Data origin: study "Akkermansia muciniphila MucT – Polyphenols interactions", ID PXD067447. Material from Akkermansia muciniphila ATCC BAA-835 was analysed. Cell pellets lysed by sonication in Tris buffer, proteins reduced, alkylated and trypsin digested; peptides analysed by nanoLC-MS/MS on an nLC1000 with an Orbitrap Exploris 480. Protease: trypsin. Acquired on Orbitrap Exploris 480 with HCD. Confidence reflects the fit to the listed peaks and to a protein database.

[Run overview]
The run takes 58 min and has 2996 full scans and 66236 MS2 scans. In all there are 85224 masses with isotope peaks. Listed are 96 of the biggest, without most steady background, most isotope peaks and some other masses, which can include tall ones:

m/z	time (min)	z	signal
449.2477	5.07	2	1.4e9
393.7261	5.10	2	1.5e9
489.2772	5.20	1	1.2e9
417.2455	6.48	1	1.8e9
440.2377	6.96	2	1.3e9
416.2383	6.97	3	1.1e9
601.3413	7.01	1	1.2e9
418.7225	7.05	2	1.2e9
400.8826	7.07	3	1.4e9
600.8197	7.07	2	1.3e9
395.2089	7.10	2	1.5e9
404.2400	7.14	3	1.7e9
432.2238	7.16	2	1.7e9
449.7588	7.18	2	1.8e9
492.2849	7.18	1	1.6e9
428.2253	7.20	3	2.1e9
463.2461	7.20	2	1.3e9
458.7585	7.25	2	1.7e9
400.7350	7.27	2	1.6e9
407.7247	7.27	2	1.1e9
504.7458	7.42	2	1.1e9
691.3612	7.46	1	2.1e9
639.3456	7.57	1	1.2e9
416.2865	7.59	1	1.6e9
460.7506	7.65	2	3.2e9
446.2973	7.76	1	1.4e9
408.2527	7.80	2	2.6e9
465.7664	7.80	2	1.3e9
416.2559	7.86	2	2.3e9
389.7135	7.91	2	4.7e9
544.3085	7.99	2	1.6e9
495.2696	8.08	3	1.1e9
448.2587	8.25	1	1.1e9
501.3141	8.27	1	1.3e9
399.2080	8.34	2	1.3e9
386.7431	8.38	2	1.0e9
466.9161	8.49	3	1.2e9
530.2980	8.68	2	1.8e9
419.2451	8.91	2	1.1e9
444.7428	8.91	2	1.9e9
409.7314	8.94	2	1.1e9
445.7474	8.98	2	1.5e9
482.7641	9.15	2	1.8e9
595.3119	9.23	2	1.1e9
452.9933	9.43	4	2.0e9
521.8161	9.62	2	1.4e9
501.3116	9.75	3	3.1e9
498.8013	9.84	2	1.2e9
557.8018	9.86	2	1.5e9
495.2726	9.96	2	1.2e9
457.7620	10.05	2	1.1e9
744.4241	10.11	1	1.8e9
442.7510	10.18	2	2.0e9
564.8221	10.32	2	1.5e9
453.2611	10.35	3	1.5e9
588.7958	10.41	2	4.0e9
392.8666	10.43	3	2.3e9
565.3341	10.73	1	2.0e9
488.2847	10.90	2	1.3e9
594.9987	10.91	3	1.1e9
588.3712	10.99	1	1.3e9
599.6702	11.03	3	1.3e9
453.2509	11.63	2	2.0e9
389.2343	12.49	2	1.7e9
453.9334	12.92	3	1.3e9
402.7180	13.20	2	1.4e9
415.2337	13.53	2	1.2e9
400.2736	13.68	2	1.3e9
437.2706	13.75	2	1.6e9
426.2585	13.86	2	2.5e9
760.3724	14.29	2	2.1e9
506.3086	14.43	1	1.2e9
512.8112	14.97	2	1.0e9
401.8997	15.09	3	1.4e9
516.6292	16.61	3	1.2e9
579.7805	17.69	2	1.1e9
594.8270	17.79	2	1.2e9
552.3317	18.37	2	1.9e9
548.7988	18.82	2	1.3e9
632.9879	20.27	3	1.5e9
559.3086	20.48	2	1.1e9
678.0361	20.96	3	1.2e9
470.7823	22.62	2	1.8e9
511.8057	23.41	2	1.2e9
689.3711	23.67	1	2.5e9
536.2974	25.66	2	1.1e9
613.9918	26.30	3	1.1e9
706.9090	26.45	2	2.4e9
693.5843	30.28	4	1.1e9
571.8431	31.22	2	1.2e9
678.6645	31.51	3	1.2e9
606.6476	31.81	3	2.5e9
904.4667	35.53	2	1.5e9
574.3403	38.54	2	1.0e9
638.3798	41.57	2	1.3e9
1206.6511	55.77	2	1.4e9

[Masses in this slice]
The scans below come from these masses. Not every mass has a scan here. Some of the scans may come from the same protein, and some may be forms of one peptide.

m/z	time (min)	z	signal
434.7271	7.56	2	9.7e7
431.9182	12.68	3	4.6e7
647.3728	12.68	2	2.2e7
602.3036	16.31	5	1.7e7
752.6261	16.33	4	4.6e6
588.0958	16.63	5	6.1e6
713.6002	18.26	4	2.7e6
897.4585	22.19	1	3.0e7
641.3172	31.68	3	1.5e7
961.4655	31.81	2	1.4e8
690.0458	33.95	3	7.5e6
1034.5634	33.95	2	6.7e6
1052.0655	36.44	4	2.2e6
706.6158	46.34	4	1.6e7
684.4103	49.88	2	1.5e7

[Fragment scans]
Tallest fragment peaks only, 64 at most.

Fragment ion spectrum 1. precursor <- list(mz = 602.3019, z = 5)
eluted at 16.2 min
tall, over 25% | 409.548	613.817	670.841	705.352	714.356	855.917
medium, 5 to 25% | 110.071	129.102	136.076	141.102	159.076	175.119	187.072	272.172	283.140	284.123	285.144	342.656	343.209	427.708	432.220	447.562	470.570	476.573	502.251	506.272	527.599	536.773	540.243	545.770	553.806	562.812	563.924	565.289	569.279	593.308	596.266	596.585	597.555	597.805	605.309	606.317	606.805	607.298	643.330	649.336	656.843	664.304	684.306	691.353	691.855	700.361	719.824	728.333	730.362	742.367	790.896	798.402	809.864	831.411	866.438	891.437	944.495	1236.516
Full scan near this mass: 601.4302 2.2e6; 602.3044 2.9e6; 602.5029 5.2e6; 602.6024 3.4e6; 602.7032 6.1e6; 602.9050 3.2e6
Shortlist: {"RKPSC(pam)RPVSEESPADAPGQLTSHYAPR": "65%", "anything else": "35%"}
Protein: Threonylcarbamoyl-AMP synthase (Amuc_0269, B2UMG3), if the peptide is right
Fragment matches: 175.12 = y1, 272.17 = y2, 343.21 = y3, 506.27 = y4, 730.36 = y6, 831.41 = y7, 944.50 = y8, 565.29 = y10²⁺, 613.82 = y11²⁺, 409.55 = y11³⁺, 649.34 = y12²⁺, 742.37 = y14²⁺, 790.90 = y15²⁺, 527.60 = y15³⁺, 643.33 = b5, 606.32 = b10²⁺, 670.84 = b11²⁺, 447.56 = b11³⁺, 714.36 = b12²⁺, 476.57 = b12³⁺, 798.40 = b14²⁺, 855.92 = b15²⁺, 891.44 = b16²⁺, 605.31 = y11-NH3²⁺, 597.81 = b10-NH3²⁺, 705.35 = b12-H2O²⁺, 159.08 = int. AD-CO, 187.07 = int. AD, 283.14 = int. PGQ, 284.12 = int. PAD, 110.07 = imm H, 136.08 = imm Y

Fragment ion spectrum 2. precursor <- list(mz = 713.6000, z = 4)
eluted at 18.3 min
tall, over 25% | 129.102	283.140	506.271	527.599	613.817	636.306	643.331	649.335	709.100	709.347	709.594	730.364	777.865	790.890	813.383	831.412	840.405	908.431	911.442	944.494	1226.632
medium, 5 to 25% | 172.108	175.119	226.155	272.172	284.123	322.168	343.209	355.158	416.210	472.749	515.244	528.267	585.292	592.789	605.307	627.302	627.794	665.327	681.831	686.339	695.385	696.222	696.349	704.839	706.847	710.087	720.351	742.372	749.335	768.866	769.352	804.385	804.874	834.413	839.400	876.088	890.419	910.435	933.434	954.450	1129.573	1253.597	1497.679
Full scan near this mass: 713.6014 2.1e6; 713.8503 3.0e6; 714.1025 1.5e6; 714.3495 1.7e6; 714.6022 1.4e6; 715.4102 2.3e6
Shortlist: {"KPSC(pam)RPVSEESPADAPGQLTSHYAPR": "65%", "anything else": "35%"}
Protein: Threonylcarbamoyl-AMP synthase (Amuc_0269, B2UMG3), if the peptide is right
Fragment matches: 175.12 = y1, 272.17 = y2, 343.21 = y3, 172.11 = y3²⁺, 506.27 = y4, 730.36 = y6, 831.41 = y7, 416.21 = y7²⁺, 944.49 = y8, 472.75 = y8²⁺, 1129.57 = y10, 1226.63 = y11, 613.82 = y11²⁺, 649.34 = y12²⁺, 706.85 = y13²⁺, 742.37 = y14²⁺, 790.89 = y15²⁺, 527.60 = y15³⁺, 834.41 = y16²⁺, 876.09 = y24³⁺, 908.43 = y25³⁺, 226.16 = b2, 643.33 = b5, 322.17 = b5²⁺, 528.27 = b9²⁺, 592.79 = b10²⁺, 636.31 = b11²⁺, 720.35 = b13²⁺, 777.87 = b14²⁺, 813.38 = b15²⁺, 890.42 = b17²⁺, 954.45 = b18²⁺, 605.31 = y11-NH3²⁺, 1253.60 = b11-H2O, 627.30 = b11-H2O²⁺, 627.79 = b11-NH3²⁺, 768.87 = b14-H2O²⁺, 769.35 = b14-NH3²⁺, 804.39 = b15-H2O²⁺, 804.87 = b15-NH3²⁺, 709.10 = precursor-H2O⁴⁺, 709.35 = precursor-NH3⁴⁺, 283.14 = int. PGQ, 284.12 = int. PAD, 355.16 = int. PADA, 709.59 = precursor-NH3⁴⁺ M+1

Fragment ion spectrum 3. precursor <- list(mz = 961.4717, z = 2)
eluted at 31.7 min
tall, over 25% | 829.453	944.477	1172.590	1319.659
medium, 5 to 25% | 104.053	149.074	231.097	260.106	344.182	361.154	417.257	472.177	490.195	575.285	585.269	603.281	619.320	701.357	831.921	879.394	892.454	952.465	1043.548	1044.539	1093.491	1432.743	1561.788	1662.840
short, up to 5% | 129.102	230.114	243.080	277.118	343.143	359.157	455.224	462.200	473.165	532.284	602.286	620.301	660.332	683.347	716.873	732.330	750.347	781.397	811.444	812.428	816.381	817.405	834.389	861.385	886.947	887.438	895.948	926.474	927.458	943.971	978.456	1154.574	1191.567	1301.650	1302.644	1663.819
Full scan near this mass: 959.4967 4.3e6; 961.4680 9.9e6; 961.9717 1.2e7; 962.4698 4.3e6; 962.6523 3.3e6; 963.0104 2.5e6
Shortlist: {"MQTELFEVDPLSDNRK": "99%"}
Protein: Threonylcarbamoyl-AMP synthase (Amuc_0269, B2UMG3)
Fragment matches: 417.26 = y3, 532.28 = y4, 619.32 = y5, 829.45 = y7, 944.48 = y8, 1043.55 = y9, 1172.59 = y10, 1319.66 = y11, 660.33 = y11²⁺, 1432.74 = y12, 716.87 = y12²⁺, 1561.79 = y13, 781.40 = y13²⁺, 1662.84 = y14, 831.92 = y14²⁺, 895.95 = y15²⁺, 260.11 = b2, 361.15 = b3, 490.20 = b4, 603.28 = b5, 750.35 = b6, 879.39 = b7, 978.46 = b8, 1093.49 = b9, 129.10 = y1-H2O, 602.29 = y5-NH3, 811.44 = y7-H2O, 812.43 = y7-NH3, 926.47 = y8-H2O, 927.46 = y8-NH3, 1154.57 = y10-H2O, 1301.65 = y11-H2O, 1302.64 = y11-NH3, 886.95 = y15-H2O²⁺, 887.44 = y15-NH3²⁺, 243.08 = b2-NH3, 343.14 = b3-H2O, 473.17 = b4-NH3, 585.27 = b5-H2O, 861.39 = b7-H2O, 462.20 = a4, 575.29 = a5, 952.47 = precursor-H2O²⁺, 230.11 = int. QT, 231.10 = int. TE, 277.12 = int. FE, 344.18 = int. TEL, 359.16 = int. QTE, 683.35 = int. PLSDNR, 104.05 = imm M

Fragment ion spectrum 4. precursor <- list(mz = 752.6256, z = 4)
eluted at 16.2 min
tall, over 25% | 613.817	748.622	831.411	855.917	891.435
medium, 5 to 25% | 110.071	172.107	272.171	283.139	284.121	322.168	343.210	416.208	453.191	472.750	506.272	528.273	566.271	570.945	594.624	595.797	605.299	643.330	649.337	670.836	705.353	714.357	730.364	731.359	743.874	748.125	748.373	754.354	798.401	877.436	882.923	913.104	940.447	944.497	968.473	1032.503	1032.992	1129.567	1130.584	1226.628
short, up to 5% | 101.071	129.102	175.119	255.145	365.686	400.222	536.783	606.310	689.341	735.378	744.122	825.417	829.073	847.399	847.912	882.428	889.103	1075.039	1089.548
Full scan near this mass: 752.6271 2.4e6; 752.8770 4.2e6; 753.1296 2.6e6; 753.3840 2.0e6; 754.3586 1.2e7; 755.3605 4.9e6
Shortlist: {"RKPSC(pam)RPVSEESPADAPGQLTSHYAPR": "65%", "anything else": "35%"}
Protein: Threonylcarbamoyl-AMP synthase (Amuc_0269, B2UMG3), if the peptide is right
Fragment matches: 175.12 = y1, 272.17 = y2, 343.21 = y3, 172.11 = y3²⁺, 506.27 = y4, 730.36 = y6, 365.69 = y6²⁺, 831.41 = y7, 416.21 = y7²⁺, 944.50 = y8, 472.75 = y8²⁺, 536.78 = y9²⁺, 1129.57 = y10, 1226.63 = y11, 613.82 = y11²⁺, 649.34 = y12²⁺, 643.33 = b5, 322.17 = b5²⁺, 400.22 = b6²⁺, 670.84 = b11²⁺, 714.36 = b12²⁺, 798.40 = b14²⁺, 855.92 = b15²⁺, 570.95 = b15³⁺, 891.44 = b16²⁺, 594.62 = b16³⁺, 968.47 = b18²⁺, 1032.50 = b19²⁺, 889.10 = b24³⁺, 255.15 = y2-NH3, 528.27 = y9-NH3²⁺, 605.30 = y11-NH3²⁺, 705.35 = b12-H2O²⁺, 847.40 = b15-NH3²⁺, 882.43 = b16-H2O²⁺, 882.92 = b16-NH3²⁺, 748.13 = precursor-H2O⁴⁺, 748.37 = precursor-NH3⁴⁺, 283.14 = int. PGQ, 101.07 = imm Q, 110.07 = imm H, 748.62 = precursor-NH3⁴⁺ M+1

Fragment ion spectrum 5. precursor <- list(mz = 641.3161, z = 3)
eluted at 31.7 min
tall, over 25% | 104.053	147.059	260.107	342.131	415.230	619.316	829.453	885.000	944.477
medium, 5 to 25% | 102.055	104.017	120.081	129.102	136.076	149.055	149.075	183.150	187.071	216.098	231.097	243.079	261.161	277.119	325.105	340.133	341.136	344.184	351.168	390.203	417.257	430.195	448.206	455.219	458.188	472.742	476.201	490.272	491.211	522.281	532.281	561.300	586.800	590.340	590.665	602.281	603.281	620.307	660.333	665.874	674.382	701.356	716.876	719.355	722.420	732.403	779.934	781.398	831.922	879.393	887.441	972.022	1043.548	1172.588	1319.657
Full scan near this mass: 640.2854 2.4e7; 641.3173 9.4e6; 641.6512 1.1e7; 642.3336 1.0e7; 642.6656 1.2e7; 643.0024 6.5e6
The same neutral mass as scan 3, at another charge and at about the same time. The peaks in common include that scan's y8, y9, y10, y11, y11²⁺, y12²⁺, y13²⁺ and y14²⁺.
Shortlist: {"MQTELFEVDPLSDNRK": "99%"}
Protein: Threonylcarbamoyl-AMP synthase (Amuc_0269, B2UMG3)
Fragment matches: 417.26 = y3, 532.28 = y4, 619.32 = y5, 732.40 = y6, 829.45 = y7, 415.23 = y7²⁺, 944.48 = y8, 472.74 = y8²⁺, 1043.55 = y9, 522.28 = y9²⁺, 1172.59 = y10, 586.80 = y10²⁺, 1319.66 = y11, 660.33 = y11²⁺, 716.88 = y12²⁺, 781.40 = y13²⁺, 831.92 = y14²⁺, 260.11 = b2, 603.28 = b5, 879.39 = b7, 129.10 = y1-H2O, 887.44 = y15-NH3²⁺, 243.08 = b2-NH3, 231.10 = int. TE, 261.16 = int. LF, 277.12 = int. FE, 344.18 = int. TEL, 390.20 = int. ELF, 430.20 = int. LSDN, 491.21 = int. FEVD, 102.06 = imm E, 104.05 = imm M, 120.08 = imm F

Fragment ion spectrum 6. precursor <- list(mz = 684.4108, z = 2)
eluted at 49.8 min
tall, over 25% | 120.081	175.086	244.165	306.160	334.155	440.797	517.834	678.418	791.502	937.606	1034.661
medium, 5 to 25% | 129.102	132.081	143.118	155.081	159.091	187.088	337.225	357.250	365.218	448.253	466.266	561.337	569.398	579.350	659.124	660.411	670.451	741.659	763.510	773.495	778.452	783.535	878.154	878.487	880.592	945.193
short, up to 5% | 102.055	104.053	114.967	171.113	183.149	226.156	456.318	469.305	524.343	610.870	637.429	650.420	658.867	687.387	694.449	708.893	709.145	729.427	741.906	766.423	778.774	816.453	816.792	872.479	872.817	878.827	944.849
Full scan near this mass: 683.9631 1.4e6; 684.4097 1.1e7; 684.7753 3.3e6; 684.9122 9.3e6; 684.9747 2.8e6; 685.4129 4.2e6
Shortlist: {"FWPGPLTLVLPK": "99%"}
Protein: Threonylcarbamoyl-AMP synthase (Amuc_0269, B2UMG3)
Fragment matches: 244.17 = y2, 357.25 = y3, 456.32 = y4, 569.40 = y5, 670.45 = y6, 783.54 = y7, 880.59 = y8, 440.80 = y8²⁺, 937.61 = y9, 469.31 = y9²⁺, 1034.66 = y10, 517.83 = y10²⁺, 610.87 = y11²⁺, 334.16 = b2, 129.10 = y1-H2O, 226.16 = y2-H2O, 306.16 = a2, 155.08 = int. PG, 365.22 = int. PGPL, 466.27 = int. PGPLT, 524.34 = int. PLTLV, 579.35 = int. PGPLTL, 637.43 = int. PLTLVL, 120.08 = imm F, 159.09 = imm W

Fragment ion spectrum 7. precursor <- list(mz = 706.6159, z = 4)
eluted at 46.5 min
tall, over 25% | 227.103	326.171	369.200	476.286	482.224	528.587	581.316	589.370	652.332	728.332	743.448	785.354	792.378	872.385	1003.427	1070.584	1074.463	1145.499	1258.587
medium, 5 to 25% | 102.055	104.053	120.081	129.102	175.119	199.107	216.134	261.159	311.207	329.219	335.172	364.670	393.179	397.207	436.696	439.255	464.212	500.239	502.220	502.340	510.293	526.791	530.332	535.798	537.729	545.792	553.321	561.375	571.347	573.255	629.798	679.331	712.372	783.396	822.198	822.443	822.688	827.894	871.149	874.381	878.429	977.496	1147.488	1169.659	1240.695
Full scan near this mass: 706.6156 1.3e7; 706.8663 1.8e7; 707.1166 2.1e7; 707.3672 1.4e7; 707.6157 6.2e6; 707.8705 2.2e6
Shortlist: unidentified

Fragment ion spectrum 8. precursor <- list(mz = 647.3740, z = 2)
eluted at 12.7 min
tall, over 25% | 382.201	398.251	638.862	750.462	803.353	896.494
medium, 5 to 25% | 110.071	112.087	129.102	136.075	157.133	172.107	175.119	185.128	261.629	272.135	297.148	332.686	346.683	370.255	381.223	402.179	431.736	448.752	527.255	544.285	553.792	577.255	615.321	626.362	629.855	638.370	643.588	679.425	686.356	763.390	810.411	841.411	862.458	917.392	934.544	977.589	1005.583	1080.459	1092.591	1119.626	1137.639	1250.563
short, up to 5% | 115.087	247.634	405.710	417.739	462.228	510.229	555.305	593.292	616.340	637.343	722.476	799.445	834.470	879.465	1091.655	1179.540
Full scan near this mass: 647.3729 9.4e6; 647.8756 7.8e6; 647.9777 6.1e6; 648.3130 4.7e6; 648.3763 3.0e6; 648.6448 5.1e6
Shortlist: {"ALGRPIAAPSANR": "99%"}
Protein: Threonylcarbamoyl-AMP synthase (Amuc_0269, B2UMG3)
Fragment matches: 175.12 = y1, 544.29 = y5, 615.32 = y6, 686.36 = y7, 799.45 = y8, 896.49 = y9, 448.75 = y9²⁺, 185.13 = b2, 398.25 = b4, 679.43 = b7, 750.46 = b8, 934.54 = b10, 1005.58 = b11, 1119.63 = b12, 272.14 = y2-NH3, 527.26 = y5-NH3, 879.47 = y9-NH3, 1092.59 = y11-NH3, 381.22 = b4-NH3, 157.13 = a2, 370.26 = a4, 977.59 = a11, 638.37 = precursor-H2O²⁺, 638.86 = precursor-NH3²⁺, 112.09 = imm R-NH3
Likely co-fragmented peptide: RNGGHAVAVYNPEDETGR/3 at m/z 647.98, with 462.23 = y4, 577.26 = y5, 593.29 = b6, 763.39 = b8, 803.35 = y7, 862.46 = b9, 917.39 = y8, 1080.46 = y9, 1250.56 = y11

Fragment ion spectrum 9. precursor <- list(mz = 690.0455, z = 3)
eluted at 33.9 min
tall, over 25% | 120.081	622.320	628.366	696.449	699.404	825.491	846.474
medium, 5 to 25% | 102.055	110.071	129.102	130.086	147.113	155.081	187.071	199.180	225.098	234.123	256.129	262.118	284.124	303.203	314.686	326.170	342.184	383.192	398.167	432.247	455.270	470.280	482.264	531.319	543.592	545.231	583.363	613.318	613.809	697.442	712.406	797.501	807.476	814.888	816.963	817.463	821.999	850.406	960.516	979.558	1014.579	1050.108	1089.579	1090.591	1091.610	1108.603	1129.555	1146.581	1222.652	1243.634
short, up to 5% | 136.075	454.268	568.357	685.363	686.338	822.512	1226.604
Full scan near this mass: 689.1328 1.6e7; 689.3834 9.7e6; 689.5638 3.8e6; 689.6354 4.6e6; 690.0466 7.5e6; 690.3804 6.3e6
Shortlist: {"KPMLLLEPGENFAPVEGVK": "99%"}
Protein: Threonylcarbamoyl-AMP synthase (Amuc_0269, B2UMG3)
Fragment matches: 147.11 = y1, 303.20 = y3, 432.25 = y4, 531.32 = y5, 628.37 = y6, 314.69 = y6²⁺, 699.40 = y7, 846.47 = y8, 960.52 = y9, 1146.58 = y11, 1243.63 = y12, 622.32 = y12²⁺, 470.28 = b4, 583.36 = b5, 696.45 = b6, 825.49 = b7, 979.56 = b9, 1108.60 = b10, 1222.65 = b11, 685.36 = b12²⁺, 129.10 = y1-H2O, 130.09 = y1-NH3, 1129.56 = y11-NH3, 1226.60 = y12-NH3, 613.32 = y12-H2O²⁺, 613.81 = y12-NH3²⁺, 807.48 = b7-H2O, 1090.59 = b10-H2O, 797.50 = a7, 155.08 = int. PG, 187.07 = int. GE, 234.12 = int. NF-CO, 262.12 = int. NF, 284.12 = int. EPG, 326.17 = int. PVE, 342.18 = int. PML, 383.19 = int. PVEG, 398.17 = int. PGEN, 455.27 = int. PMLL, 482.26 = int. PVEGV, 568.36 = int. PMLLL, 102.06 = imm E, 120.08 = imm F

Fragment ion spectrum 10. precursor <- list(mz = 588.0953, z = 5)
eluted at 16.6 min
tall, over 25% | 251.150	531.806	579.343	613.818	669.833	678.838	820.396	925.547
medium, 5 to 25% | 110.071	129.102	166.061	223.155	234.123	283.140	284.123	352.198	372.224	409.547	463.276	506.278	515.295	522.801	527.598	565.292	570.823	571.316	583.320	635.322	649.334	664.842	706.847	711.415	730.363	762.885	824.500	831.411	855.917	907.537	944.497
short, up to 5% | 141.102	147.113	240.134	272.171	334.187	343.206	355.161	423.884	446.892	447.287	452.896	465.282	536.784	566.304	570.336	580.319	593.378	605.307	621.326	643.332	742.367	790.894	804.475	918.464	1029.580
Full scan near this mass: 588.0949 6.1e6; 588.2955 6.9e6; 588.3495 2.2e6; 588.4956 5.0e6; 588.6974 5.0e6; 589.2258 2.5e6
Shortlist: {"RKPSCRPVSEESPADAPGQLTSHYAPR": "99%"}
Protein: Threonylcarbamoyl-AMP synthase (Amuc_0269, B2UMG3)
Fragment matches: 272.17 = y2, 343.21 = y3, 506.28 = y4, 643.33 = y5, 730.36 = y6, 831.41 = y7, 944.50 = y8, 536.78 = y9²⁺, 565.29 = y10²⁺, 613.82 = y11²⁺, 409.55 = y11³⁺, 649.33 = y12²⁺, 706.85 = y13²⁺, 742.37 = y14²⁺, 790.89 = y15²⁺, 527.60 = y15³⁺, 635.32 = b11²⁺, 423.88 = b11³⁺, 678.84 = b12²⁺, 452.90 = b12³⁺, 762.89 = b14²⁺, 820.40 = b15²⁺, 855.92 = b16²⁺, 605.31 = y11-NH3²⁺, 669.83 = b12-H2O²⁺, 283.14 = int. PGQ, 284.12 = int. PAD, 355.16 = int. PADA, 110.07 = imm H

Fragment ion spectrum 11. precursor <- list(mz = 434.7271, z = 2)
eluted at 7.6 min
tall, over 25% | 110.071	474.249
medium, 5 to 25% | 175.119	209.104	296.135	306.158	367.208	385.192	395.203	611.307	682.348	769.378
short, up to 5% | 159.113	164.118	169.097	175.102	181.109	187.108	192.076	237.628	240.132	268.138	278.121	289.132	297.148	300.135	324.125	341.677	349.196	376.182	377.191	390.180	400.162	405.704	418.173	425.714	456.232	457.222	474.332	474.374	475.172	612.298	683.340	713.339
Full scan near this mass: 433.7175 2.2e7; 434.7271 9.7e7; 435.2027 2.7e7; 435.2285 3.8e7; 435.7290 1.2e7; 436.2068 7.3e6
Shortlist: {"VSAHPAMR": "99%"}
Protein: Threonylcarbamoyl-AMP synthase (Amuc_0269, B2UMG3)
Fragment matches: 175.12 = y1, 306.16 = y2, 474.25 = y4, 237.63 = y4²⁺, 611.31 = y5, 682.35 = y6, 341.68 = y6²⁺, 769.38 = y7, 385.19 = y7²⁺, 187.11 = b2, 395.20 = b4, 289.13 = y2-NH3, 457.22 = y4-NH3, 376.18 = y7-H2O²⁺, 169.10 = b2-H2O, 240.13 = b3-H2O, 159.11 = a2, 367.21 = a4, 181.11 = int. AH-CO, 209.10 = int. AH, 296.14 = int. SAH, 300.14 = int. PAM, 377.19 = int. AHPA, 110.07 = imm H

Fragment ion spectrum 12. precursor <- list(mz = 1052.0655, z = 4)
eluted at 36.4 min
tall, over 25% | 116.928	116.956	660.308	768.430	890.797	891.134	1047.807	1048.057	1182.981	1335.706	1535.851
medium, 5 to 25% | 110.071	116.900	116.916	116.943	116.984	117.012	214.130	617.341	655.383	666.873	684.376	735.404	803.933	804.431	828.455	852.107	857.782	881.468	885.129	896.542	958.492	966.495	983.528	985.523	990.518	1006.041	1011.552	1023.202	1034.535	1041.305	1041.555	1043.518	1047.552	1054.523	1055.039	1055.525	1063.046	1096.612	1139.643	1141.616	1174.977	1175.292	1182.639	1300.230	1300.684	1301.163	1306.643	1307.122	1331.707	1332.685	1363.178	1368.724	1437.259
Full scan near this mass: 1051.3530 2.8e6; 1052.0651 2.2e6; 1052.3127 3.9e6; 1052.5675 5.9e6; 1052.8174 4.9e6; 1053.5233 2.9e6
Shortlist: {"GRPSFDPLIIHVHHGSEVEKYTAVPEGLKDLVHTLASR": "90%"}
Protein: Threonylcarbamoyl-AMP synthase (Amuc_0269, B2UMG3)
Fragment matches: 684.38 = y6, 896.54 = y8, 1011.55 = y9, 1139.64 = y10, 655.38 = y12²⁺, 1535.85 = y14, 768.43 = y14²⁺, 985.52 = y18²⁺, 1368.72 = y25²⁺, 1437.26 = y26²⁺, 958.49 = y26³⁺, 1182.64 = y32³⁺, 214.13 = b2, 660.31 = b6, 983.53 = b9, 1096.61 = b10, 617.34 = b11²⁺, 666.87 = b12²⁺, 735.40 = b13²⁺, 803.93 = b14²⁺, 1054.52 = b19²⁺, 857.78 = b23³⁺, 1335.71 = b24²⁺, 890.80 = b24³⁺, 1141.62 = b31³⁺, 966.50 = b9-NH3, 1047.55 = precursor-H2O⁴⁺, 1047.81 = precursor-NH3⁴⁺, 110.07 = imm H, 804.43 = b14²⁺ M+1, 891.13 = b24³⁺ M+1, 1048.06 = precursor-NH3⁴⁺ M+1, 1182.98 = y32³⁺ M+1

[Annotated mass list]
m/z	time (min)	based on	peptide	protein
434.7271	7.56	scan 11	VSAHPAMR	Threonylcarbamoyl-AMP synthase (B2UMG3)
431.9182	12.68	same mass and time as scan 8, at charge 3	ALGRPIAAPSANR	Threonylcarbamoyl-AMP synthase (B2UMG3)
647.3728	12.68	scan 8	ALGRPIAAPSANR	Threonylcarbamoyl-AMP synthase (B2UMG3)
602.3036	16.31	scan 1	RKPSC(pam)RPVSEESPADAPGQLTSHYAPR (uncertain)	Threonylcarbamoyl-AMP synthase (B2UMG3), if the peptide is right
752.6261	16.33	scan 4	RKPSC(pam)RPVSEESPADAPGQLTSHYAPR (uncertain)	Threonylcarbamoyl-AMP synthase (B2UMG3), if the peptide is right
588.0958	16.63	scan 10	RKPSCRPVSEESPADAPGQLTSHYAPR	Threonylcarbamoyl-AMP synthase (B2UMG3)
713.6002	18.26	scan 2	KPSC(pam)RPVSEESPADAPGQLTSHYAPR (uncertain)	Threonylcarbamoyl-AMP synthase (B2UMG3), if the peptide is right
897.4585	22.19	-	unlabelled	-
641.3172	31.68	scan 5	MQTELFEVDPLSDNRK	Threonylcarbamoyl-AMP synthase (B2UMG3)
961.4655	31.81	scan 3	MQTELFEVDPLSDNRK	Threonylcarbamoyl-AMP synthase (B2UMG3)
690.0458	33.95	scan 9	KPMLLLEPGENFAPVEGVK	Threonylcarbamoyl-AMP synthase (B2UMG3)
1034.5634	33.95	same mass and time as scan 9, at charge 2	KPMLLLEPGENFAPVEGVK	Threonylcarbamoyl-AMP synthase (B2UMG3)
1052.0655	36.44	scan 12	GRPSFDPLIIHVHHGSEVEKYTAVPEGLKDLVHTLASR	Threonylcarbamoyl-AMP synthase (B2UMG3)
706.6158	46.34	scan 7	unlabelled	-
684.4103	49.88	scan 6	FWPGPLTLVLPK	Threonylcarbamoyl-AMP synthase (B2UMG3)

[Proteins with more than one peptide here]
- Scans 3, 5, 6, 8, 9, 10, 11 and 12: 7 peptides of Threonylcarbamoyl-AMP synthase (Amuc_0269, B2UMG3). These scans cover residues 1-16, 59-108, 127-134, 139-151 and 223-268 of its 348 residues. Scans 1, 2 and 4 may belong here too.